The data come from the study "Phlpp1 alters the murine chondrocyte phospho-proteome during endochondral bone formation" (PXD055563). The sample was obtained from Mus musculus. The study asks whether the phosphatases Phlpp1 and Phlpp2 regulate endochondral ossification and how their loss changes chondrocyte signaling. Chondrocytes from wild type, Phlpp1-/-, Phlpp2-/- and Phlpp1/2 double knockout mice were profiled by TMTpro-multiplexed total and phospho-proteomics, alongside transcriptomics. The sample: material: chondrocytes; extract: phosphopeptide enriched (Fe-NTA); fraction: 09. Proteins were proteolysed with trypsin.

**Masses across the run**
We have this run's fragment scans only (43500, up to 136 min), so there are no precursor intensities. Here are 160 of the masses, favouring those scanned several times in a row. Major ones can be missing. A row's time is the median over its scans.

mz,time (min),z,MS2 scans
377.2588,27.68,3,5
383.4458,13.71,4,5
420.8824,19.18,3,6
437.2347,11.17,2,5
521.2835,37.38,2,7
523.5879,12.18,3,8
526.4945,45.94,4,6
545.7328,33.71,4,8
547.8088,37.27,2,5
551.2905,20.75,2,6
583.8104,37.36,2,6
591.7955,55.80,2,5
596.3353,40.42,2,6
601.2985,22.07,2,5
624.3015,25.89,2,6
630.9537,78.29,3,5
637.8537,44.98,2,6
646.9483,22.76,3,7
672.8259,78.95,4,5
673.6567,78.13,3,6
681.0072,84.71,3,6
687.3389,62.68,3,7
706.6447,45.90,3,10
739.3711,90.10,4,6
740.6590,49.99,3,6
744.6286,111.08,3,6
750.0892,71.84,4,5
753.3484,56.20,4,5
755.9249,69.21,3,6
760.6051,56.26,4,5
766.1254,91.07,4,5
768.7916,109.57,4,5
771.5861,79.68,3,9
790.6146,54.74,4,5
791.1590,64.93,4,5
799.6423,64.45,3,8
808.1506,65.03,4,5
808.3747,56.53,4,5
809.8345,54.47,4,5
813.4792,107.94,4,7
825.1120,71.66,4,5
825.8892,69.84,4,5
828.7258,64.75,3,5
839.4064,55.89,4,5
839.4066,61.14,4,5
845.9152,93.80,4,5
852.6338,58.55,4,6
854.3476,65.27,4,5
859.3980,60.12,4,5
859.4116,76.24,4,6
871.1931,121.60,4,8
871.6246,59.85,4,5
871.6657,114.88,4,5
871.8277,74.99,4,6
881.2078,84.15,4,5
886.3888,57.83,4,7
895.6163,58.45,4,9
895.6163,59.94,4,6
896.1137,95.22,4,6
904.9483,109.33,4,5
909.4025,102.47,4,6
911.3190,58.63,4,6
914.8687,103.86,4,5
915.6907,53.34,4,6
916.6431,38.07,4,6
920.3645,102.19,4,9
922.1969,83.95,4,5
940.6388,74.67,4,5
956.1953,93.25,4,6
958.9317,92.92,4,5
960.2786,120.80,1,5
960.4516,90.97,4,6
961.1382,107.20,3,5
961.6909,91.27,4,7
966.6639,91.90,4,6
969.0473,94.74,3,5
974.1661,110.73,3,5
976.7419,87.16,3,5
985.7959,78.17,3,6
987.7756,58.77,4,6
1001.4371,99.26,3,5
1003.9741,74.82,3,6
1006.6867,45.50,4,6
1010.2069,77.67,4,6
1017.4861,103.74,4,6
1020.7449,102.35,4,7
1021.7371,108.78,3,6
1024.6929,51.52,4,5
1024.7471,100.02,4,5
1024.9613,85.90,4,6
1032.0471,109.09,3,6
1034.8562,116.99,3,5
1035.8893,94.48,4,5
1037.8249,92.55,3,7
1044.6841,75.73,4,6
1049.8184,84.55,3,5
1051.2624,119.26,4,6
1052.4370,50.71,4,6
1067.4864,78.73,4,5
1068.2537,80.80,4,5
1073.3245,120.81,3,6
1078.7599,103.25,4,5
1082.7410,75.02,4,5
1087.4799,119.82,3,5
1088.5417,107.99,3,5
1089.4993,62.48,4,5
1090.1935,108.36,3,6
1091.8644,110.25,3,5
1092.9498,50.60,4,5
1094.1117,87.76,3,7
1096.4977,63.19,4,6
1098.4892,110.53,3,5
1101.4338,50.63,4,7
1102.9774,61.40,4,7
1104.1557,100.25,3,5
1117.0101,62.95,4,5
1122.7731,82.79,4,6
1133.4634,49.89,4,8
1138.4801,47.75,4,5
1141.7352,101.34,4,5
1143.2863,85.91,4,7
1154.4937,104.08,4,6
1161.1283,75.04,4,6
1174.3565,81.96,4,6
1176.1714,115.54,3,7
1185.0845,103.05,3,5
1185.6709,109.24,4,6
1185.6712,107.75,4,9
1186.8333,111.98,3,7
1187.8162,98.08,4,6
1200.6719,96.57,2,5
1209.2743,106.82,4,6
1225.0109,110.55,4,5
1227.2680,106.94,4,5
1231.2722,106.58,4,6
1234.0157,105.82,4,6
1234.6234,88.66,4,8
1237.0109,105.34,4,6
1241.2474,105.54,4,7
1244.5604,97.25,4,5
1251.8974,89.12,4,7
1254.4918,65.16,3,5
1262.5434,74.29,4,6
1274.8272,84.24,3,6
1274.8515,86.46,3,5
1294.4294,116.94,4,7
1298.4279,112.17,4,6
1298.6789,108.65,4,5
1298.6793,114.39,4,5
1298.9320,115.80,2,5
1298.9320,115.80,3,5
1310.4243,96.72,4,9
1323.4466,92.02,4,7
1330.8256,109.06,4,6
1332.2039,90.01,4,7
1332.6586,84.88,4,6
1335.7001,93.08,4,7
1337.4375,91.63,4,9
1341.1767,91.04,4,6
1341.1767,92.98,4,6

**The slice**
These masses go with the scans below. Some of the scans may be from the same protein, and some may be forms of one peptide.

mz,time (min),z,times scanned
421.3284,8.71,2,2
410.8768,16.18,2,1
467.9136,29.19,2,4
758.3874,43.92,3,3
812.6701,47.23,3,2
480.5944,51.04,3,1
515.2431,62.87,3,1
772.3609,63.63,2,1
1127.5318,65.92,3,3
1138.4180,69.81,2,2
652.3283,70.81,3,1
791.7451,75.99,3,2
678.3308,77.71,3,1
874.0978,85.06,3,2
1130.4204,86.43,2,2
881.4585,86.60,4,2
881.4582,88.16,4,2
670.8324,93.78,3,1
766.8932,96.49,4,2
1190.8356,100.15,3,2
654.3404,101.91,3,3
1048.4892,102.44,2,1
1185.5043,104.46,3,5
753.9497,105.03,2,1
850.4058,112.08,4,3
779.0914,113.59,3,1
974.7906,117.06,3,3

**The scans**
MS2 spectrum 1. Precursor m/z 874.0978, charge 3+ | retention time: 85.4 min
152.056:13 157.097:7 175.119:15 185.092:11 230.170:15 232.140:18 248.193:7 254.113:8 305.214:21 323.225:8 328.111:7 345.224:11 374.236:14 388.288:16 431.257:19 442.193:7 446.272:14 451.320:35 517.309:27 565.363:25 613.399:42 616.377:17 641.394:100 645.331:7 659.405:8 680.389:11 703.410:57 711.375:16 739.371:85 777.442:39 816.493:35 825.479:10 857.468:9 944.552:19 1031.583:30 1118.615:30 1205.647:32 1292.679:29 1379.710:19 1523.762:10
Putative peptide: (+304.21)-S(+79.97)GPLPSSSGSSSSSSQLSVATLGR (prob. 0.99)
Fragment matches:
| m/z | ion |
|---|---|
| 157.097 | internal-PS-CO |
| 175.119 | y1 |
| 185.092 | internal-PS |
| 232.140 | y2 |
| 305.214 | cleaved tag |
| 345.224 | y3 |
| 431.257 | b2-H3PO4 |
| 446.272 | y4 |
| 517.309 | y5 |
| 616.377 | y6 |
| 641.394 | b4-H3PO4 |
| 703.410 | y7 |
| 711.375 | a4 |
| 739.371 | b4 |
| 816.493 | y8 |
| 825.479 | b6-H3PO4 |
| 944.552 | y9 |
| 1031.583 | y10 |
| 1118.615 | y11 |
| 1205.647 | y12 |
| 1292.679 | y13 |
| 1379.710 | y14 |
| 1523.762 | y16 |

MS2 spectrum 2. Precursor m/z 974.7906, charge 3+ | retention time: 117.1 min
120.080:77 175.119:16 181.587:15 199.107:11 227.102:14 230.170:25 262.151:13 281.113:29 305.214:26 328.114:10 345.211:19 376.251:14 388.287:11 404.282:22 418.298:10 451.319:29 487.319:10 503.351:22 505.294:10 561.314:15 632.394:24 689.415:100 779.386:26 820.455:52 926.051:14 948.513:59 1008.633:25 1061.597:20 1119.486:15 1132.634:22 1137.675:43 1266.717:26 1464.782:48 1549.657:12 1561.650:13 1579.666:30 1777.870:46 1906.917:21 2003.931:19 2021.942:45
Putative peptide: (+304.21)-VVEGMQLALPEESSSS(+79.97)DSMWLSR (prob. 0.25); (+304.21)-VVEGMQLALPEESS(+79.97)SSDSMWLSR (prob. 0.25); (+304.21)-VVEGMQLALPEESSS(+79.97)SDSMWLSR (prob. 0.25); (+304.21)-VVEGMQLALPEES(+79.97)SSSDSMWLSR (prob. 0.20)
Fragment matches for the leading candidate:
| m/z | ion |
|---|---|
| 175.119 | y1 |
| 262.151 | y2 |
| 305.214 | cleaved tag |
| 404.282 | b1 |
| 503.351 | b2 |
| 561.314 | y4 |
| 632.394 | b3 |
| 689.415 | b4 |
| 779.386 | y6 |
| 820.455 | b5 |
| 948.513 | b6 |
| 1061.597 | b7 |
| 1132.634 | b8 |
| 1579.666 | y14-H3PO4 |

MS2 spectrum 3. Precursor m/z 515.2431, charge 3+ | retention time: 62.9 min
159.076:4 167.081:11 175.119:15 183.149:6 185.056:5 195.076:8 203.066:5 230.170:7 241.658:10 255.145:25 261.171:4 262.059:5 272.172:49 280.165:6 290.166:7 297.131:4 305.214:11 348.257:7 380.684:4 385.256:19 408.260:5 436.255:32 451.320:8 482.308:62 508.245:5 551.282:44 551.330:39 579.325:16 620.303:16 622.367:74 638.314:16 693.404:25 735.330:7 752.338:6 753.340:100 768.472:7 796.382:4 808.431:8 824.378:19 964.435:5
Putative peptide: (+304.21)-MDSDAAS(+79.97)PLPR (prob. 0.99)
Fragment matches:
| m/z | ion |
|---|---|
| 175.119 | y1 |
| 185.056 | internal-DS-H2O |
| 203.066 | internal-DS |
| 241.658 | y4++ |
| 255.145 | y2-NH3 |
| 272.172 | y2 |
| 305.214 | cleaved tag |
| 385.256 | y3 |
| 408.260 | a1 |
| 436.255 | b1 |
| 482.308 | y4 |
| 551.282 | b2 |
| 551.330 | y5-H3PO4 |
| 620.303 | b3-H2O |
| 622.367 | y6-H3PO4 |
| 638.314 | b3 |
| 693.404 | y7-H3PO4 |
| 735.330 | b4-H2O |
| 753.340 | b4 |
| 796.382 | a5 |
| 808.431 | y8-H3PO4 |
| 824.378 | b5 |
| 964.435 | b7-H3PO4 |

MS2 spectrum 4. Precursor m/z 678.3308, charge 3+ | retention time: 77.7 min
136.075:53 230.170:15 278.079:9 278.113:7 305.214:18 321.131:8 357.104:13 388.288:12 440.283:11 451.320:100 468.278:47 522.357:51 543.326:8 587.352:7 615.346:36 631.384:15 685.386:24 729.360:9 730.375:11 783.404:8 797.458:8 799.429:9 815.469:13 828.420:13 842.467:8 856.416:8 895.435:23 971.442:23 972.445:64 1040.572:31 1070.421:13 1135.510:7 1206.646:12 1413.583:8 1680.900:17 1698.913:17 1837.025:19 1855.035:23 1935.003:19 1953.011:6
Putative peptide: (+304.21)-TRS(+79.97)PS(+79.97)PTLGESLAPR (prob. 0.70); (+304.21)-T(+79.97)RSPS(+79.97)PTLGESLAPR (prob. 0.15)
Fragment matches for the leading candidate:
| m/z | ion |
|---|---|
| 305.214 | cleaved tag |
| 543.326 | y5 |
| 631.384 | b3-H3PO4 |
| 729.360 | b3 |
| 842.467 | y8 |
| 895.435 | b5-H3PO4 |
| 1040.572 | y10 |
| 1206.646 | y12-H3PO4 |

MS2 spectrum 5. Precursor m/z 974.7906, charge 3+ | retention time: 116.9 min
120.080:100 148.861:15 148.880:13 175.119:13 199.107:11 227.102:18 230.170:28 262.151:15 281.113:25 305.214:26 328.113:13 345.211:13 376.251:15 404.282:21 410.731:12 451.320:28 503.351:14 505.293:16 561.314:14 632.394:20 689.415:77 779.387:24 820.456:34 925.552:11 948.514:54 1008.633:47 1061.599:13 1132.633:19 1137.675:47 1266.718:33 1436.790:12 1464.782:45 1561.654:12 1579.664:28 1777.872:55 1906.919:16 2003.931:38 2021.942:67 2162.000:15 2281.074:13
Putative peptide: (+304.21)-VVEGMQLALPEESS(+79.97)SSDSMWLSR (prob. 0.25); (+304.21)-VVEGMQLALPEESSSS(+79.97)DSMWLSR (prob. 0.25); (+304.21)-VVEGMQLALPEESSS(+79.97)SDSMWLSR (prob. 0.25); (+304.21)-VVEGMQLALPEES(+79.97)SSSDSMWLSR (prob. 0.20)
Fragment matches for the leading candidate:
| m/z | ion |
|---|---|
| 175.119 | y1 |
| 262.151 | y2 |
| 305.214 | cleaved tag |
| 404.282 | b1 |
| 503.351 | b2 |
| 561.314 | y4 |
| 632.394 | b3 |
| 689.415 | b4 |
| 779.387 | y6 |
| 820.456 | b5 |
| 948.514 | b6 |
| 1061.599 | b7 |
| 1132.633 | b8 |
| 1579.664 | y14-H3PO4 |

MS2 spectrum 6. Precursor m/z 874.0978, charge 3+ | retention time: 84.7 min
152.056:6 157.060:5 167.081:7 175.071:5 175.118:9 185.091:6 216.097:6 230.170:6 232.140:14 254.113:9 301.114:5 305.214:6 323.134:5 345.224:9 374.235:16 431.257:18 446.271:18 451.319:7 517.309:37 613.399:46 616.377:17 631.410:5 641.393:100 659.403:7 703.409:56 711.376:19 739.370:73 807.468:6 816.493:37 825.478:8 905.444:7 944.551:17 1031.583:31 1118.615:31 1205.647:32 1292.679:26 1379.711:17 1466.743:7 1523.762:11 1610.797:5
The same precursor as scan 1. The peaks in common include that scan's y8, y9, y10, y11, y12, y13, y14 and y16.
Putative peptide: (+304.21)-S(+79.97)GPLPSSSGSSSSSSQLSVATLGR (prob. 0.99)
Fragment matches:
| m/z | ion |
|---|---|
| 157.060 | internal-SS-H2O |
| 167.081 | internal-PS-H2O |
| 175.071 | internal-SS |
| 175.118 | y1 |
| 185.091 | internal-PS |
| 216.097 | internal-SQ |
| 232.140 | y2 |
| 305.214 | cleaved tag |
| 345.224 | y3 |
| 431.257 | b2-H3PO4 |
| 446.271 | y4 |
| 517.309 | y5 |
| 616.377 | y6 |
| 641.393 | b4-H3PO4 |
| 703.409 | y7 |
| 711.376 | a4 |
| 739.370 | b4 |
| 816.493 | y8 |
| 825.478 | b6-H3PO4 |
| 905.444 | b6-H2O |
| 944.551 | y9 |
| 1031.583 | y10 |
| 1118.615 | y11 |
| 1205.647 | y12 |
| 1292.679 | y13 |
| 1379.711 | y14 |
| 1466.743 | y15 |
| 1523.762 | y16 |
| 1610.797 | y17 |

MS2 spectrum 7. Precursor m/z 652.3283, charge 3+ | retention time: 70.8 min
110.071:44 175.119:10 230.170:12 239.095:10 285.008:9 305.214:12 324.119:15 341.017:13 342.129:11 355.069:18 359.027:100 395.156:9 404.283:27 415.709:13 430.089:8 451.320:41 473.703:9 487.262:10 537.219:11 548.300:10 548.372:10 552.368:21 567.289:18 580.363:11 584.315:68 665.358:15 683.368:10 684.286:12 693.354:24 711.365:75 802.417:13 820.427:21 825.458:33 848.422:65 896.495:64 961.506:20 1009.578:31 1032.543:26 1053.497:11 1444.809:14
Putative peptide: (+304.21)-SSS(+79.97)YHLALQPPQSR (prob. 0.35); (+304.21)-S(+79.97)SSYHLALQPPQSR (prob. 0.35); (+304.21)-SS(+79.97)SYHLALQPPQSR (prob. 0.25)
Fragment matches for the leading candidate:
| m/z | ion |
|---|---|
| 110.071 | imm H |
| 175.119 | y1 |
| 305.214 | cleaved tag |
| 473.703 | b5++ |
| 487.262 | y4 |
| 548.300 | b3-H3PO4 |
| 567.289 | y5-NH3 |
| 584.315 | y5 |
| 711.365 | b4-H3PO4 |
| 825.458 | y7 |
| 848.422 | b5-H3PO4 |
| 896.495 | y8 |
| 961.506 | b6-H3PO4 |
| 1009.578 | y9 |
| 1032.543 | b7-H3PO4 |

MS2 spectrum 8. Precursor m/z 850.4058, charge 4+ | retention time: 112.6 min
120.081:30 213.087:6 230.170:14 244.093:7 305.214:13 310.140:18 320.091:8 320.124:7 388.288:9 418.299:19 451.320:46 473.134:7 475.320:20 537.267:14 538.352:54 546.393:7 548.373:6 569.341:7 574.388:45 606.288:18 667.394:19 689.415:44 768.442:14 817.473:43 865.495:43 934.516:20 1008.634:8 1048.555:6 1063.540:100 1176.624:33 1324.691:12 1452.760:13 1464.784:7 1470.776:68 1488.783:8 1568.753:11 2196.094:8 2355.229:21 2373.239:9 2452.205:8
Putative peptide: (+304.21)-LGVDQMDLFGDM(+15.99)STPPDLNS(+79.97)PTESK(+304.21) (prob. 0.98)
Fragment matches:
| m/z | ion |
|---|---|
| 120.081 | imm F |
| 213.087 | internal-PD |
| 244.093 | internal-DQ |
| 305.214 | cleaved tag |
| 310.140 | internal-PPD |
| 320.091 | internal-GDM(+15.99) |
| 320.124 | internal-FGD |
| 418.299 | b1 |
| 451.320 | y1 |
| 475.320 | b2 |
| 537.267 | internal-PPDLN |
| 538.352 | y2 |
| 546.393 | a3 |
| 574.388 | b3 |
| 667.394 | y3 |
| 689.415 | b4 |
| 768.442 | y4 |
| 817.473 | b5 |
| 865.495 | y5 |
| 934.516 | y6-H3PO4 |
| 1048.555 | y7-H3PO4 |
| 1063.540 | b7 |
| 1176.624 | b8 |
| 1470.776 | y11-H3PO4 |
| 1568.753 | y11 |

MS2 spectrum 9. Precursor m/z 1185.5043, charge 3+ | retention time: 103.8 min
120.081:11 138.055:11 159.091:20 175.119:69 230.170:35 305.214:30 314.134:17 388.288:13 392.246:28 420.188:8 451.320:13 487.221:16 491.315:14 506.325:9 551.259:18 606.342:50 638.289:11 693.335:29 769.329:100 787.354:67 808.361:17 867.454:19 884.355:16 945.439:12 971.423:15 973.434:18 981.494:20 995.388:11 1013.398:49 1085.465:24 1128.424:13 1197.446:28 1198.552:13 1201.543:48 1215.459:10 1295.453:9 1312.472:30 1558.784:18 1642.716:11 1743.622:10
Putative peptide: (+304.21)-SVDFNNWK(+304.21)DWEDDS(+79.97)DEDMSNFDR (prob. 0.99)
Fragment matches:
| m/z | ion |
|---|---|
| 120.081 | imm F |
| 159.091 | imm W |
| 175.119 | y1 |
| 305.214 | cleaved tag |
| 392.246 | b1 |
| 420.188 | y3-NH3 |
| 491.315 | b2 |
| 551.259 | y4 |
| 606.342 | b3 |
| 638.289 | y5 |
| 769.329 | y6 |
| 867.454 | b5 |
| 884.355 | y7 |
| 981.494 | b6 |
| 995.388 | y8-H2O |
| 1013.398 | y8 |
| 1128.424 | y9 |
| 1197.446 | y10-H3PO4 |
| 1312.472 | y11-H3PO4 |

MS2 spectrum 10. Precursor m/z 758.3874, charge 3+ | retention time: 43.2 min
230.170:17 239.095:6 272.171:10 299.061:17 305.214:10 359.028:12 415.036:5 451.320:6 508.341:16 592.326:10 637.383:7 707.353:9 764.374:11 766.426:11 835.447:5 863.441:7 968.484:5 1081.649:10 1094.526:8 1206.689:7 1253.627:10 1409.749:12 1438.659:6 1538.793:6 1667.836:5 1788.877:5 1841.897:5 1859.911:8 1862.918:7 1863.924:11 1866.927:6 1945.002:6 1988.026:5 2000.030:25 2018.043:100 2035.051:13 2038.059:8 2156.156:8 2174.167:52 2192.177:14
Putative peptide: (+304.21)-K(+304.21)GSAEGS(+79.97)SDEEGK(+304.21) (prob. 0.90); (+304.21)-K(+304.21)GSAEGSS(+79.97)DEEGK(+304.21) (prob. 0.05)
Fragment matches for the leading candidate:
| m/z | ion |
|---|---|
| 305.214 | cleaved tag |
| 451.320 | y1 |
| 508.341 | y2 |
| 637.383 | y3 |
| 766.426 | y4 |
| 863.441 | y5-H2O |
| 968.484 | y6 |
| 1081.649 | b5 |
| 1094.526 | y8-H3PO4 |
| 1409.749 | b9-H3PO4 |
| 1438.659 | y12-H3PO4 |
| 1538.793 | b10-H3PO4 |
| 1667.836 | b11-H3PO4 |

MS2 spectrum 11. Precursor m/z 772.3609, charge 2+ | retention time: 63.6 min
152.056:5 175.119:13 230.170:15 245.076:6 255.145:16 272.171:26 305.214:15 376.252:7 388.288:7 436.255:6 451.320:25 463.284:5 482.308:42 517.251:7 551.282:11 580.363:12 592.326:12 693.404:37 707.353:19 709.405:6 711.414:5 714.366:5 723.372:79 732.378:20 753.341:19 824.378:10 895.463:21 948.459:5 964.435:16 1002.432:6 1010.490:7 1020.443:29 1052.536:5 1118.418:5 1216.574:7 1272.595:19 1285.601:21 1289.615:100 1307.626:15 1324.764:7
Same neutral mass as scan 3, in a different charge state. The peaks in common include scan 3's b1, b2, b4, b5, y1, y2 and y4.
Putative peptide: (+304.21)-MDSDAAS(+79.97)PLPR (prob. 0.99)
Fragment matches:
| m/z | ion |
|---|---|
| 175.119 | y1 |
| 255.145 | y2-NH3 |
| 272.171 | y2 |
| 305.214 | cleaved tag |
| 436.255 | b1 |
| 482.308 | y4 |
| 551.282 | b2 |
| 693.404 | y7-H3PO4 |
| 723.372 | precursor-H3PO4++ |
| 753.341 | b4 |
| 824.378 | b5 |
| 895.463 | y9-H3PO4 |
| 964.435 | b7-H3PO4 |
| 1010.490 | y10-H3PO4 |

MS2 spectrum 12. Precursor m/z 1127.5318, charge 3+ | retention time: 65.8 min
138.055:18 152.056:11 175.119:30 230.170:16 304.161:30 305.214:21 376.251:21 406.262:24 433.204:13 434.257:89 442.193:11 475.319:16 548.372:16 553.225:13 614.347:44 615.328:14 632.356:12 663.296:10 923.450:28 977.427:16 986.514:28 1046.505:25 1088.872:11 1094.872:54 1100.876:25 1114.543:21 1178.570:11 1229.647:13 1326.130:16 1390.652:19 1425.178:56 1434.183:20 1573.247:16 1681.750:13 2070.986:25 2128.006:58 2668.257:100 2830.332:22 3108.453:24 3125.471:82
Putative peptide: (+304.21)-EPTPS(+79.97)EQVGPEGSGSAAGESRPILTEEER (prob. 0.90)
Fragment matches:
| m/z | ion |
|---|---|
| 175.119 | y1 |
| 304.161 | y2 |
| 305.214 | cleaved tag |
| 406.262 | a1 |
| 433.204 | y3 |
| 434.257 | b1 |
| 614.347 | b3-H2O |
| 615.328 | y10++ |
| 632.356 | b3 |
| 663.296 | y5 |
| 923.450 | y18++ |
| 986.514 | y8 |
| 1094.872 | precursor-H3PO4+++ |
| 1114.543 | y22++ |
| 1178.570 | y23++ |
| 1229.647 | y10 |
| 1326.130 | y26-H3PO4++ |
| 1425.178 | y28-H3PO4++ |

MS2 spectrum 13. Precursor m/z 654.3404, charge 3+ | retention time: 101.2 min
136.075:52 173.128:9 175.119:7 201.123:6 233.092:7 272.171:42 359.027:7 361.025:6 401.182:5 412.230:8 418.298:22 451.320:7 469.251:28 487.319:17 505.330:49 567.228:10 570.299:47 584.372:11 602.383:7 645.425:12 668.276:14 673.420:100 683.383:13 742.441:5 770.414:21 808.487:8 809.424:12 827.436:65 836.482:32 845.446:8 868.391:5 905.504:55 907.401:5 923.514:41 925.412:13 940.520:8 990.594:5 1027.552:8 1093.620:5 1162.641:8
Putative peptide: (+304.21)-LSPAYSLGSLTGAS(+79.97)PR (prob. 0.99)
Fragment matches:
| m/z | ion |
|---|---|
| 136.075 | imm Y |
| 173.128 | internal-SL-CO |
| 175.119 | y1 |
| 201.123 | internal-SL |
| 272.171 | y2 |
| 412.230 | y4-H3PO4 |
| 418.298 | b1 |
| 469.251 | y5-H3PO4 |
| 487.319 | b2-H2O |
| 505.330 | b2 |
| 567.228 | y5 |
| 570.299 | y6-H3PO4 |
| 584.372 | b3-H2O |
| 602.383 | b3 |
| 645.425 | a4 |
| 668.276 | y6 |
| 673.420 | b4 |
| 683.383 | y7-H3PO4 |
| 770.414 | y8-H3PO4 |
| 808.487 | a5 |
| 827.436 | y9-H3PO4 |
| 836.482 | b5 |
| 868.391 | y8 |
| 905.504 | b6-H2O |
| 907.401 | y9-H2O |
| 923.514 | b6 |
| 925.412 | y9 |
| 940.520 | y10-H3PO4 |
| 1027.552 | y11-H3PO4 |
| 1093.620 | b8 |
| 1162.641 | b9-H2O |

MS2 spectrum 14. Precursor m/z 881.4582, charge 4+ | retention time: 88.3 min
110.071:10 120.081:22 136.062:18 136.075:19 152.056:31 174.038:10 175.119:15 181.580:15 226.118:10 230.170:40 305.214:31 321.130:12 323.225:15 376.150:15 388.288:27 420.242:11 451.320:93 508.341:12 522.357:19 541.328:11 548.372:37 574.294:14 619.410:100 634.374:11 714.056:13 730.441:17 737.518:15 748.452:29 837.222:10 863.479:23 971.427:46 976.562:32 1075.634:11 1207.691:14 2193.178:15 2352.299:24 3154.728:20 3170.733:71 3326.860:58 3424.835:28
Putative peptide: (+304.21)-K(+304.21)GSAEGS(+79.97)S(+79.97)DEEGK(+304.21)LVIDEPAK(+304.21) (prob. 0.95)
Fragment matches:
| m/z | ion |
|---|---|
| 305.214 | cleaved tag |
| 451.320 | y1 |
| 522.357 | y2 |
| 541.328 | b5++ |
| 619.410 | y3 |
| 730.441 | y4-H2O |
| 737.518 | b1 |
| 748.452 | y4 |
| 863.479 | y5 |
| 976.562 | y6 |
| 1075.634 | y7 |
| 1207.691 | b7-H3PO4 |

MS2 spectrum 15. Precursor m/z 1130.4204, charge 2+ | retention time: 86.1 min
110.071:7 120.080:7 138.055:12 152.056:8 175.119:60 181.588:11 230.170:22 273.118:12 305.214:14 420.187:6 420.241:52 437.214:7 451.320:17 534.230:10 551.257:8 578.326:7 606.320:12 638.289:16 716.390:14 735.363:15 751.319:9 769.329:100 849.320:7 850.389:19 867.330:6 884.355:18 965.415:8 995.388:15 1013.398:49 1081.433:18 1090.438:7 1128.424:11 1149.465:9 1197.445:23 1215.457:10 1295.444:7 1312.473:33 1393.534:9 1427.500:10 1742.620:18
Relative to scan 9, the neutral mass is about 1294.66 Da lighter. Shared peaks include that scan's y1, y4, y5, y6, y7, y8 and y9.
Putative peptide: (+304.21)-DWEDDS(+79.97)DEDMSNFDR (prob. 0.99)
Fragment matches:
| m/z | ion |
|---|---|
| 120.080 | imm F |
| 175.119 | y1 |
| 273.118 | y2-NH3 |
| 305.214 | cleaved tag |
| 420.187 | y3-NH3 |
| 420.241 | b1 |
| 437.214 | y3 |
| 534.230 | y4-NH3 |
| 551.257 | y4 |
| 578.326 | a2 |
| 606.320 | b2 |
| 638.289 | y5 |
| 735.363 | b3 |
| 751.319 | y6-H2O |
| 769.329 | y6 |
| 850.389 | b4 |
| 867.330 | y7-NH3 |
| 884.355 | y7 |
| 965.415 | b5 |
| 995.388 | y8-H2O |
| 1013.398 | y8 |
| 1081.433 | precursor-H3PO4++ |
| 1128.424 | y9 |
| 1149.465 | b7-H3PO4 |
| 1197.445 | y10-H3PO4 |
| 1312.473 | y11-H3PO4 |
| 1393.534 | b9-H3PO4 |
| 1427.500 | y12-H3PO4 |
| 1742.620 | y14-H3PO4 |

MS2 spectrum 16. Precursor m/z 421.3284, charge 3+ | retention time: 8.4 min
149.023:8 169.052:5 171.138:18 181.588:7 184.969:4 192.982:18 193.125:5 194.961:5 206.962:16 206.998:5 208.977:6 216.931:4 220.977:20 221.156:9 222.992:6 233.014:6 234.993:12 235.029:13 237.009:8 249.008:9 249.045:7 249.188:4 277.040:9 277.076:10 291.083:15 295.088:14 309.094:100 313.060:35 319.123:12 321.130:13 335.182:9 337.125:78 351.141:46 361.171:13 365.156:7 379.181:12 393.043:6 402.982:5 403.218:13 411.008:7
Putative peptide: unidentified

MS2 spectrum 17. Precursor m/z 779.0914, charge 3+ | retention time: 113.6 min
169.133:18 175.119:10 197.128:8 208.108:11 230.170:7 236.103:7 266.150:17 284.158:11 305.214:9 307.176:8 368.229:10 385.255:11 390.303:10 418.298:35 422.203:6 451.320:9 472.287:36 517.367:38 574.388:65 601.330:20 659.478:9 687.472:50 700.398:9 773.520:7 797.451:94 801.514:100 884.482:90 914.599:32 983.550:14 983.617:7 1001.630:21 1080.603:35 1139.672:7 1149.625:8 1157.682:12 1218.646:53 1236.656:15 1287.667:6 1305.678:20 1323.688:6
Putative peptide: (+304.21)-LVGLNLSSS(+79.97)PVSPVESPLR (prob. 0.95); (+304.21)-LVGLNLSS(+79.97)SPVSPVESPLR (prob. 0.05)
Fragment matches for the leading candidate:
| m/z | ion |
|---|---|
| 169.133 | internal-PV-CO |
| 175.119 | y1 |
| 197.128 | internal-PV |
| 266.150 | internal-PVS-H2O |
| 284.158 | internal-PVS |
| 305.214 | cleaved tag |
| 368.229 | y3-NH3 |
| 385.255 | y3 |
| 390.303 | a1 |
| 418.298 | b1 |
| 472.287 | y4 |
| 517.367 | b2 |
| 574.388 | b3 |
| 601.330 | y5 |
| 659.478 | a4 |
| 687.472 | b4 |
| 700.398 | y6 |
| 773.520 | a5 |
| 797.451 | y7 |
| 801.514 | b5 |
| 884.482 | y8 |
| 914.599 | b6 |
| 983.550 | y9 |
| 983.617 | b7-H2O |
| 1001.630 | b7 |
| 1080.603 | y10 |
| 1149.625 | y11-H3PO4 |
| 1157.682 | b9-H3PO4 |
| 1236.656 | y12-H3PO4 |
| 1323.688 | y13-H3PO4 |

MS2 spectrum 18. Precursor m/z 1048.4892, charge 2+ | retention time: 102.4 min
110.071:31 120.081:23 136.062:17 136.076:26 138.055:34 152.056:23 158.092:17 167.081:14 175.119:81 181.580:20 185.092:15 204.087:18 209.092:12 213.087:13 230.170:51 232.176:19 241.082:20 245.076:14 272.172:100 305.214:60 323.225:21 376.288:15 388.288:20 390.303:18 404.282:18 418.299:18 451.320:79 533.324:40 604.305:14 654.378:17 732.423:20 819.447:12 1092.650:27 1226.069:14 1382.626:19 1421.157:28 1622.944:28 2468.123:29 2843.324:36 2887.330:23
Putative peptide: unassigned

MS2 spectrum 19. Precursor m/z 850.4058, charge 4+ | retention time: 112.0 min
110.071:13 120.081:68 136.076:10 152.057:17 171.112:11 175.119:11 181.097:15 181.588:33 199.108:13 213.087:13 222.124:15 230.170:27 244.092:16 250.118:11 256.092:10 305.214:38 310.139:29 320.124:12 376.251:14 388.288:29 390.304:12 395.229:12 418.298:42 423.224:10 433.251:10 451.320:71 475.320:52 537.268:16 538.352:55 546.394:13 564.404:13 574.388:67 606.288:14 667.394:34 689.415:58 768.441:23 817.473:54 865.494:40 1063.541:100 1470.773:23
Same precursor as scan 8. The peaks in common include that scan's b4, b5, b7, y1, y2, y3, y4 and y5.
Putative peptide: (+304.21)-LGVDQMDLFGDM(+15.99)STPPDLNS(+79.97)PTESK(+304.21) (prob. 0.85); (+304.21)-LGVDQMDLFGDM(+15.99)ST(+79.97)PPDLNSPTESK(+304.21) (prob. 0.10)
Fragment matches for the leading candidate:
| m/z | ion |
|---|---|
| 120.081 | imm F |
| 171.112 | internal-TP-CO |
| 181.097 | internal-TP-H2O |
| 199.108 | internal-TP |
| 213.087 | internal-PD |
| 244.092 | internal-DQ |
| 305.214 | cleaved tag |
| 310.139 | internal-PPD |
| 320.124 | internal-FGD |
| 390.304 | a1 |
| 418.298 | b1 |
| 423.224 | internal-PPDL |
| 433.251 | y5++ |
| 451.320 | y1 |
| 475.320 | b2 |
| 537.268 | internal-PPDLN |
| 538.352 | y2 |
| 546.394 | a3 |
| 574.388 | b3 |
| 667.394 | y3 |
| 689.415 | b4 |
| 768.441 | y4 |
| 817.473 | b5 |
| 865.494 | y5 |
| 1063.541 | b7 |
| 1470.773 | y11-H3PO4 |

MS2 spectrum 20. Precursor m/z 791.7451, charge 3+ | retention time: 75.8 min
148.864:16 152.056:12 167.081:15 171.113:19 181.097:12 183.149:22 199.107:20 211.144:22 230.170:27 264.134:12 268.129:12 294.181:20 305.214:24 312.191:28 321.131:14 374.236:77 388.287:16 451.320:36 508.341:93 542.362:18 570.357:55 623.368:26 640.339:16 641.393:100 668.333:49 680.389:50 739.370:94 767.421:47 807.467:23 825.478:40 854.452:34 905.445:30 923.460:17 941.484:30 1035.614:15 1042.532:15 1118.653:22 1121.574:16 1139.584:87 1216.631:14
Putative peptide: (+304.21)-S(+79.97)PVAPSPLTPTSSSGDGK(+304.21) (prob. 0.99)
Fragment matches:
| m/z | ion |
|---|---|
| 171.113 | internal-VA |
| 181.097 | internal-TP-H2O |
| 183.149 | internal-PL-CO |
| 199.107 | internal-TP |
| 211.144 | internal-PL |
| 305.214 | cleaved tag |
| 312.191 | y3++ |
| 451.320 | y1 |
| 508.341 | y2 |
| 570.357 | b3-H3PO4 |
| 623.368 | y3 |
| 640.339 | a3 |
| 641.393 | b4-H3PO4 |
| 668.333 | b3 |
| 680.389 | y4 |
| 739.370 | b4 |
| 767.421 | y5 |
| 825.478 | b6-H3PO4 |
| 854.452 | y6 |
| 905.445 | b6-H2O |
| 923.460 | b6 |
| 941.484 | y7 |
| 1035.614 | b8-H3PO4 |
| 1042.532 | y8 |
| 1121.574 | y9-H2O |
| 1139.584 | y9 |
| 1216.631 | b9-H2O |

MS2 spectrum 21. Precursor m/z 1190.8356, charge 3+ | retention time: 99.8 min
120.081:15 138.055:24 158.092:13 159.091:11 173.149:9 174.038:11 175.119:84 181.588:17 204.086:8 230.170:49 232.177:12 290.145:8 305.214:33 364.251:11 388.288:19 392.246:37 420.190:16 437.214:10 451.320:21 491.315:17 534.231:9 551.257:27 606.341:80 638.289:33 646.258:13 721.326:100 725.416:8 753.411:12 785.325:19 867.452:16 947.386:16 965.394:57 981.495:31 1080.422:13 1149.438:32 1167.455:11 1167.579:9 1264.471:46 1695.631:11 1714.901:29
Relative to scan 9, the neutral mass is about 15.99 Da heavier. Recurring here: scan 9's b1, b2, b3, b5, b6, y1, y4 and y5. Moved by the same mass: scan 9's y6 to 785.325.
Putative peptide: (+304.21)-SVDFNNWK(+304.21)DWEDDS(+79.97)DEDM(+15.99)SNFDR (prob. 0.99)
Fragment matches:
| m/z | ion |
|---|---|
| 120.081 | imm F |
| 158.092 | y1-NH3 |
| 159.091 | imm W |
| 175.119 | y1 |
| 290.145 | y2 |
| 305.214 | cleaved tag |
| 364.251 | a1 |
| 392.246 | b1 |
| 420.190 | y3-NH3 |
| 437.214 | y3 |
| 491.315 | b2 |
| 534.231 | y4-NH3 |
| 551.257 | y4 |
| 606.341 | b3 |
| 638.289 | y5 |
| 721.326 | y6-CH4SO |
| 725.416 | a4 |
| 753.411 | b4 |
| 785.325 | y6 |
| 867.452 | b5 |
| 965.394 | y8-CH4SO |
| 981.495 | b6 |
| 1080.422 | y9-CH4SO |
| 1167.579 | b7 |
| 1714.901 | b9 |

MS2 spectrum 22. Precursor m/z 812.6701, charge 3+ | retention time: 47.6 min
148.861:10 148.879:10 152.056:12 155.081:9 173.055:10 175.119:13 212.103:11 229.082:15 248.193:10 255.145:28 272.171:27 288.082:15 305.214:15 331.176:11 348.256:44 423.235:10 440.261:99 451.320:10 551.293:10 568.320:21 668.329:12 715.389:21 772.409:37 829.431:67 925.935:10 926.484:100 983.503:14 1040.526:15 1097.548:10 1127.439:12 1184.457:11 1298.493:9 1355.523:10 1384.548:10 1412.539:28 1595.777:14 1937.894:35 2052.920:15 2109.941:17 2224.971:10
Putative peptide: (+42.01)-ADGDSGS(+79.97)ERGGGGGGGGGPGGFQPAPR (prob. 0.90); (+42.01)-ADGDS(+79.97)GSERGGGGGGGGGPGGFQPAPR (prob. 0.10)
Fragment matches for the leading candidate:
| m/z | ion |
|---|---|
| 155.081 | internal-GP |
| 173.055 | internal-DG |
| 175.119 | y1 |
| 212.103 | internal-GGP |
| 229.082 | b2 |
| 255.145 | y2-NH3 |
| 272.171 | y2 |
| 288.082 | internal-DGD |
| 423.235 | y4-NH3 |
| 440.261 | y4 |
| 551.293 | y5-NH3 |
| 568.320 | y5 |
| 715.389 | y6 |
| 772.409 | y7 |
| 829.431 | y8 |
| 925.935 | y22-H3PO4++ |
| 926.484 | y9 |
| 983.503 | y10 |
| 1040.526 | y11 |
| 1097.548 | y12 |
| 1127.439 | b13-H3PO4 |
| 1184.457 | b14-H3PO4 |
| 1298.493 | b16-H3PO4 |
| 1355.523 | b17-H3PO4 |
| 1412.539 | b18-H3PO4 |
| 1595.777 | y19 |
| 1937.894 | y23-H3PO4 |
| 2052.920 | y24-H3PO4 |
| 2109.941 | y25-H3PO4 |
| 2224.971 | y26-H3PO4 |

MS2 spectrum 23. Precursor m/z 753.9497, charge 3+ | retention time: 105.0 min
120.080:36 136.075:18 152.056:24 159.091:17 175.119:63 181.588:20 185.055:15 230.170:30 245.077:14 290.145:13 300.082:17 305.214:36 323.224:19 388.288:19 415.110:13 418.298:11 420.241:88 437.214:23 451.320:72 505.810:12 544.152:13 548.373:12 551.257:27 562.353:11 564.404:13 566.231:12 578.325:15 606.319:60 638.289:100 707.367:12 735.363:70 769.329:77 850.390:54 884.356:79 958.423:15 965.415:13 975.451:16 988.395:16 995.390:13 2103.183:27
Same neutral mass as scan 15, in a different charge state, but 19 min later. The peaks in common include scan 15's b4, b5, y1, y3, y4, y5, y6 and y7.
Putative peptide: (+304.21)-DWEDDS(+79.97)DEDMSNFDR (prob. 0.99)
Fragment matches:
| m/z | ion |
|---|---|
| 120.080 | imm F |
| 159.091 | imm W |
| 175.119 | y1 |
| 245.077 | internal-ED |
| 290.145 | y2 |
| 305.214 | cleaved tag |
| 420.241 | b1 |
| 437.214 | y3 |
| 551.257 | y4 |
| 578.325 | a2 |
| 606.319 | b2 |
| 638.289 | y5 |
| 707.367 | a3 |
| 735.363 | b3 |
| 769.329 | y6 |
| 850.390 | b4 |
| 884.356 | y7 |
| 965.415 | b5 |
| 995.390 | y8-H2O |

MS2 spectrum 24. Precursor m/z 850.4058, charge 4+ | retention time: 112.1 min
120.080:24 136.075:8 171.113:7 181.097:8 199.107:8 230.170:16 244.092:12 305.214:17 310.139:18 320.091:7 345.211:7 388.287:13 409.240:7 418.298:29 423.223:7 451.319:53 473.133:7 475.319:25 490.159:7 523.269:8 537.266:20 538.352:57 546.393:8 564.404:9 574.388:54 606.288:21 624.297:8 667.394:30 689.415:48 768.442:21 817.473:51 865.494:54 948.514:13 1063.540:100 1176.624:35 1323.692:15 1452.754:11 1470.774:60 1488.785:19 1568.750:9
Same precursor as scan 8 and at about the same time. Shared peaks include that scan's b7, b8, y1, y2, y3, y4, y5 and y11.
Putative peptide: (+304.21)-LGVDQMDLFGDM(+15.99)STPPDLNS(+79.97)PTESK(+304.21) (prob. 0.75); (+304.21)-LGVDQMDLFGDM(+15.99)ST(+79.97)PPDLNSPTESK(+304.21) (prob. 0.15); (+304.21)-LGVDQMDLFGDM(+15.99)S(+79.97)TPPDLNSPTESK(+304.21) (prob. 0.10)
Fragment matches for the leading candidate:
| m/z | ion |
|---|---|
| 120.080 | imm F |
| 171.113 | internal-TP-CO |
| 181.097 | internal-TP-H2O |
| 199.107 | internal-TP |
| 244.092 | internal-DQ |
| 305.214 | cleaved tag |
| 310.139 | internal-PPD |
| 320.091 | internal-GDM(+15.99) |
| 418.298 | b1 |
| 423.223 | internal-PPDL |
| 451.319 | y1 |
| 475.319 | b2 |
| 490.159 | internal-DQMD |
| 537.266 | internal-PPDLN |
| 538.352 | y2 |
| 546.393 | a3 |
| 574.388 | b3 |
| 667.394 | y3 |
| 689.415 | b4 |
| 768.442 | y4 |
| 817.473 | b5 |
| 865.494 | y5 |
| 948.514 | b6 |
| 1063.540 | b7 |
| 1176.624 | b8 |
| 1323.692 | b9 |
| 1470.774 | y11-H3PO4 |
| 1568.750 | y11 |

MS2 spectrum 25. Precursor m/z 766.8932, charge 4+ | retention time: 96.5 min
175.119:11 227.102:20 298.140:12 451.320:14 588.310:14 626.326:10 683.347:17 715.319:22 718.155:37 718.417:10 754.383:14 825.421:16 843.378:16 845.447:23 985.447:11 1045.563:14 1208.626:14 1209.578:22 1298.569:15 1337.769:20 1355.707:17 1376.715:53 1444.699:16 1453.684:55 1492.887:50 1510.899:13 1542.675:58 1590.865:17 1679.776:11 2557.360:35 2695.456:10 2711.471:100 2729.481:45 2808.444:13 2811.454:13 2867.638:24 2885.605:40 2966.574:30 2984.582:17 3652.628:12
Putative peptide: (+304.21)-K(+304.21)GS(+79.97)FSGRLS(+79.97)PAYSLGSLTGASPR (prob. 0.55); (+304.21)-K(+304.21)GSFS(+79.97)GRLS(+79.97)PAYSLGSLTGASPR (prob. 0.30); (+304.21)-K(+304.21)GS(+79.97)FS(+79.97)GRLSPAYSLGSLTGASPR (prob. 0.05)
Fragment matches for the leading candidate:
| m/z | ion |
|---|---|
| 175.119 | y1 |
| 588.310 | y6 |
| 845.447 | y9 |
| 1045.563 | y11 |
| 1208.626 | y12 |
| 1376.715 | y14 |
| 1590.865 | b9-H3PO4 |

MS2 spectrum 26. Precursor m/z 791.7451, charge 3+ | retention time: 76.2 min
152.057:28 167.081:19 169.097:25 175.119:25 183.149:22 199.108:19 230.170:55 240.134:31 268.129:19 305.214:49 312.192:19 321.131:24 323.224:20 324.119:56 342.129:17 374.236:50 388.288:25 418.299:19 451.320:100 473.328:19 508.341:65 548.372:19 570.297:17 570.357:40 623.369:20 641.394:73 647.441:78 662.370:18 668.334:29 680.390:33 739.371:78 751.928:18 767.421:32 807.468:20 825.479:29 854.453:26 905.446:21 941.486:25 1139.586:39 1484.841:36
The same precursor as scan 20 and at about the same time. Recurring here: scan 20's y1, y2, y3, y4, y5, y6, y7 and y9.
Putative peptide: (+304.21)-S(+79.97)PVAPSPLTPTSSSGDGK(+304.21) (prob. 0.99)
Fragment matches:
| m/z | ion |
|---|---|
| 169.097 | internal-AP |
| 199.108 | internal-TP |
| 305.214 | cleaved tag |
| 312.192 | internal-PLT |
| 451.320 | y1 |
| 508.341 | y2 |
| 570.297 | y9++ |
| 570.357 | b3-H3PO4 |
| 623.369 | y3 |
| 641.394 | b4-H3PO4 |
| 668.334 | b3 |
| 680.390 | y4 |
| 739.371 | b4 |
| 767.421 | y5 |
| 825.479 | b6-H3PO4 |
| 854.453 | y6 |
| 905.446 | b6-H2O |
| 941.486 | y7 |
| 1139.586 | y9 |

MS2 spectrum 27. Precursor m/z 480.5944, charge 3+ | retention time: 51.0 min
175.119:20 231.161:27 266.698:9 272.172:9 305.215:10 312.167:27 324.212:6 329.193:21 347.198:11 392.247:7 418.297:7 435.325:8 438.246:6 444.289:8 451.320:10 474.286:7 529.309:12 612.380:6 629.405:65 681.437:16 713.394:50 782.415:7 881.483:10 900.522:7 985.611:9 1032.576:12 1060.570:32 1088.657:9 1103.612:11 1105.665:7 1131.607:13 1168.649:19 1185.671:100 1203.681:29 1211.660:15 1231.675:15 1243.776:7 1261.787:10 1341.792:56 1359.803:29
Putative peptide: (+304.21)-RVS(+79.97)PSSLPGR (prob. 0.95)
Fragment matches:
| m/z | ion |
|---|---|
| 175.119 | y1 |
| 231.161 | b1++ |
| 305.215 | cleaved tag |
| 312.167 | y3-NH3 |
| 329.193 | y3 |
| 529.309 | y5 |
| 629.405 | b3-H3PO4 |
| 713.394 | y7 |
| 782.415 | y8-H3PO4 |
| 881.483 | y9-H3PO4 |
| 900.522 | b6-H3PO4 |

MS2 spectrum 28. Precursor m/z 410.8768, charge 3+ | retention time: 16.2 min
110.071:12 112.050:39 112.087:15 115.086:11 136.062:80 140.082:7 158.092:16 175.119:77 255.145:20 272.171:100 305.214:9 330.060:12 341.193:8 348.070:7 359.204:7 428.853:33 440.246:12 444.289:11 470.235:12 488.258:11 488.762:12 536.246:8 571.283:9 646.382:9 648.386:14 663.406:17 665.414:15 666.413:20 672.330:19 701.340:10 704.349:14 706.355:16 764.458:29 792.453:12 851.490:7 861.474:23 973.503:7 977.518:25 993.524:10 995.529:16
Putative peptide: (+304.21)-RTTES(+79.97)PR (prob. 0.99)
Fragment matches:
| m/z | ion |
|---|---|
| 112.087 | imm R-NH3 |
| 158.092 | y1-NH3 |
| 175.119 | y1 |
| 255.145 | y2-NH3 |
| 272.171 | y2 |
| 305.214 | cleaved tag |
| 341.193 | y3-H3PO4 |
| 470.235 | y4-H3PO4 |
| 571.283 | y5-H3PO4 |
| 646.382 | b3-NH3 |
| 663.406 | b3 |
| 672.330 | y6-H3PO4 |
| 764.458 | a4 |
| 792.453 | b4 |
| 861.474 | b5-H3PO4 |

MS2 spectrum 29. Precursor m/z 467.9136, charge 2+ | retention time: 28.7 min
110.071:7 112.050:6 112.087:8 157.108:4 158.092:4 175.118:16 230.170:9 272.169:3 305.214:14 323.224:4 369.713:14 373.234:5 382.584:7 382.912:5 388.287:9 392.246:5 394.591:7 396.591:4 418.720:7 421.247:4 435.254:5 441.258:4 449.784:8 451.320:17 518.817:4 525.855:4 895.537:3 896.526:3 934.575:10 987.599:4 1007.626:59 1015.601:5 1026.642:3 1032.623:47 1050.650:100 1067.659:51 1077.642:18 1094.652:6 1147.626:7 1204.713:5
Putative peptide: no peptide assigned

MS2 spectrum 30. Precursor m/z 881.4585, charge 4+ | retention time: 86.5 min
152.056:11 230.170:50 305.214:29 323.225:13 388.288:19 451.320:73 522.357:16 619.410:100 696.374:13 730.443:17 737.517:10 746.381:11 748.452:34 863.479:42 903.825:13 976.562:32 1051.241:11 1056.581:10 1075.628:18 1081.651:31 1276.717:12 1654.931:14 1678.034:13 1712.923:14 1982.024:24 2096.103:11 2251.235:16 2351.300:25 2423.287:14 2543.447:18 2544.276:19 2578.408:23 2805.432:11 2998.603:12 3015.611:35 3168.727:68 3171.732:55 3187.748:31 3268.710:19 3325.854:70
The same precursor as scan 14, but 2 min earlier. The peaks in common include that scan's b1, y1, y2, y3, y4, y5, y6 and y7.
Putative peptide: (+304.21)-K(+304.21)GSAEGS(+79.97)S(+79.97)DEEGK(+304.21)LVIDEPAK(+304.21) (prob. 0.90)
Fragment matches:
| m/z | ion |
|---|---|
| 305.214 | cleaved tag |
| 451.320 | y1 |
| 522.357 | y2 |
| 619.410 | y3 |
| 730.443 | y4-H2O |
| 737.517 | b1 |
| 748.452 | y4 |
| 863.479 | y5 |
| 976.562 | y6 |
| 1075.628 | y7 |
| 1081.651 | b5 |
| 1678.034 | y10 |
| 2544.276 | y18-H3PO4 |

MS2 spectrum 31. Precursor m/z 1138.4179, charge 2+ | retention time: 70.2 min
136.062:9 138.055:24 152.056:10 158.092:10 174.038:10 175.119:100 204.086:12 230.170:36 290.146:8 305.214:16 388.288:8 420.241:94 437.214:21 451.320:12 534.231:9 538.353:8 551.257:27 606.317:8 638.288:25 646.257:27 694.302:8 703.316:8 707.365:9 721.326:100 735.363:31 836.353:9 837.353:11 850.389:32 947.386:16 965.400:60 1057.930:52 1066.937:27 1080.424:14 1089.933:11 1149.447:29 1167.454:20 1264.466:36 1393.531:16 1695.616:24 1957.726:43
Compared with scan 23, the neutral mass is about 15.99 Da heavier. Recurring here: scan 23's b2, b3, b4, y1, y2, y3, y4 and y5.
Putative peptide: (+304.21)-DWEDDS(+79.97)DEDM(+15.99)SNFDR (prob. 0.99)
Fragment matches:
| m/z | ion |
|---|---|
| 158.092 | y1-NH3 |
| 175.119 | y1 |
| 290.146 | y2 |
| 305.214 | cleaved tag |
| 420.241 | b1 |
| 437.214 | y3 |
| 534.231 | y4-NH3 |
| 551.257 | y4 |
| 606.317 | b2 |
| 638.288 | y5 |
| 707.365 | a3 |
| 721.326 | y6-CH4SO |
| 735.363 | b3 |
| 836.353 | y7-CH4SO |
| 850.389 | b4 |
| 965.400 | y8-CH4SO |
| 1080.424 | y9-CH4SO |
| 1393.531 | b9-H3PO4 |

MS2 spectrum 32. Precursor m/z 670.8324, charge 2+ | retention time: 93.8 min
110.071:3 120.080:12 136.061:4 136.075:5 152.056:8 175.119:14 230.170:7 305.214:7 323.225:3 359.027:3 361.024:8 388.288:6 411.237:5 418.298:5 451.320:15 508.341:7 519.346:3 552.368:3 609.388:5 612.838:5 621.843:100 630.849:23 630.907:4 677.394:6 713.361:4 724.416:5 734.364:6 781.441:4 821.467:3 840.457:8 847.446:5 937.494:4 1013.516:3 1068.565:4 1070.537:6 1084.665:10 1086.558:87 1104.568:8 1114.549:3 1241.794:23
Putative peptide: (+304.21)-GVS(+79.97)FYLDR (prob. 0.99)
Fragment matches:
| m/z | ion |
|---|---|
| 120.080 | imm F |
| 136.075 | imm Y |
| 175.119 | y1 |
| 305.214 | cleaved tag |
| 621.843 | precursor-H3PO4++ |
| 677.394 | b4-H3PO4 |
| 713.361 | y5 |
| 840.457 | b5-H3PO4 |
| 1068.565 | b7-H3PO4 |

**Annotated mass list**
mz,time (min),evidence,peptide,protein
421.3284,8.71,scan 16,not assigned,-
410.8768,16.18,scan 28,(+304.21)-RTTES(+79.97)PR,Phldb1
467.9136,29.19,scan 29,not assigned,-
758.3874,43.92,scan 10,(+304.21)-K(+304.21)GSAEGS(+79.97)SDEEGK(+304.21) (site uncertain),Hdgf
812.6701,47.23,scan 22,(+42.01)-ADGDSGS(+79.97)ERGGGGGGGGGPGGFQPAPR (site uncertain),Purb
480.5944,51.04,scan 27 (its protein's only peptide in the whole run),(+304.21)-RVS(+79.97)PSSLPGR,Tmem201 (rests on one peptide)
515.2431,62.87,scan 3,(+304.21)-MDSDAAS(+79.97)PLPR,Phldb1
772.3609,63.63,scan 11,(+304.21)-MDSDAAS(+79.97)PLPR,Phldb1
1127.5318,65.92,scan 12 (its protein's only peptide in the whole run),(+304.21)-EPTPS(+79.97)EQVGPEGSGSAAGESRPILTEEER,Ubxn1 (rests on one peptide)
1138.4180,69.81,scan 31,(+304.21)-DWEDDS(+79.97)DEDM(+15.99)SNFDR,Ptges3
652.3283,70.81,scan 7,(+304.21)-SSS(+79.97)YHLALQPPQSR (site uncertain),Phldb1
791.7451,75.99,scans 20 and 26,(+304.21)-S(+79.97)PVAPSPLTPTSSSGDGK(+304.21),Gorab
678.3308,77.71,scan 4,(+304.21)-TRS(+79.97)PS(+79.97)PTLGESLAPR (site uncertain),Phldb1
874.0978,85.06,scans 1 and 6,(+304.21)-S(+79.97)GPLPSSSGSSSSSSQLSVATLGR,Phldb1
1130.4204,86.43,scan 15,(+304.21)-DWEDDS(+79.97)DEDMSNFDR,Ptges3
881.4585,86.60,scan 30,(+304.21)-K(+304.21)GSAEGS(+79.97)S(+79.97)DEEGK(+304.21)LVIDEPAK(+304.21),Hdgf
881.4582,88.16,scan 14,(+304.21)-K(+304.21)GSAEGS(+79.97)S(+79.97)DEEGK(+304.21)LVIDEPAK(+304.21),Hdgf
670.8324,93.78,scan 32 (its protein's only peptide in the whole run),(+304.21)-GVS(+79.97)FYLDR,Sun1 (rests on one peptide)
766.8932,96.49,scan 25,(+304.21)-K(+304.21)GS(+79.97)FSGRLS(+79.97)PAYSLGSLTGASPR (site uncertain),Phldb1
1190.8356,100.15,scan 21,(+304.21)-SVDFNNWK(+304.21)DWEDDS(+79.97)DEDM(+15.99)SNFDR,Ptges3
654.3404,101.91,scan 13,(+304.21)-LSPAYSLGSLTGAS(+79.97)PR,Phldb1
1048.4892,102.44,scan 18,not assigned,-
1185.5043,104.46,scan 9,(+304.21)-SVDFNNWK(+304.21)DWEDDS(+79.97)DEDMSNFDR,Ptges3
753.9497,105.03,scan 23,(+304.21)-DWEDDS(+79.97)DEDMSNFDR,Ptges3
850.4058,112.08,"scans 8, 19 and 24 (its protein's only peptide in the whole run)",(+304.21)-LGVDQMDLFGDM(+15.99)STPPDLNS(+79.97)PTESK(+304.21),Dab2 (rests on one peptide)
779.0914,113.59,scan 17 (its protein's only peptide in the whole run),(+304.21)-LVGLNLSSS(+79.97)PVSPVESPLR (site uncertain),Spice1 (rests on one peptide)
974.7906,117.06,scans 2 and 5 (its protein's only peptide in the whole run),(+304.21)-VVEGMQLALPEESS(+79.97)SSDSMWLSR (site uncertain),Stag2 (rests on one peptide)

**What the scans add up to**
- Scans 1, 3, 4, 6, 7, 11, 13, 25 and 28: 7 peptides of Pleckstrin homology-like domain family B member 1 (Phldb1, Q6PDH0). These scans cover residues 289-302, 346-352, 518-555, 970-980 and 983-1006 of its 1371 residues.
- Scans 9, 15, 21, 23 and 31: 2 peptides of Prostaglandin E synthase 3 (Ptges3, Q9R0Q7). These scans cover residues 100-122 of its 160 residues.
- Scans 10, 14 and 30: 2 peptides of Hepatoma-derived growth factor (Hdgf, P51859). These scans cover residues 126-146 of its 237 residues.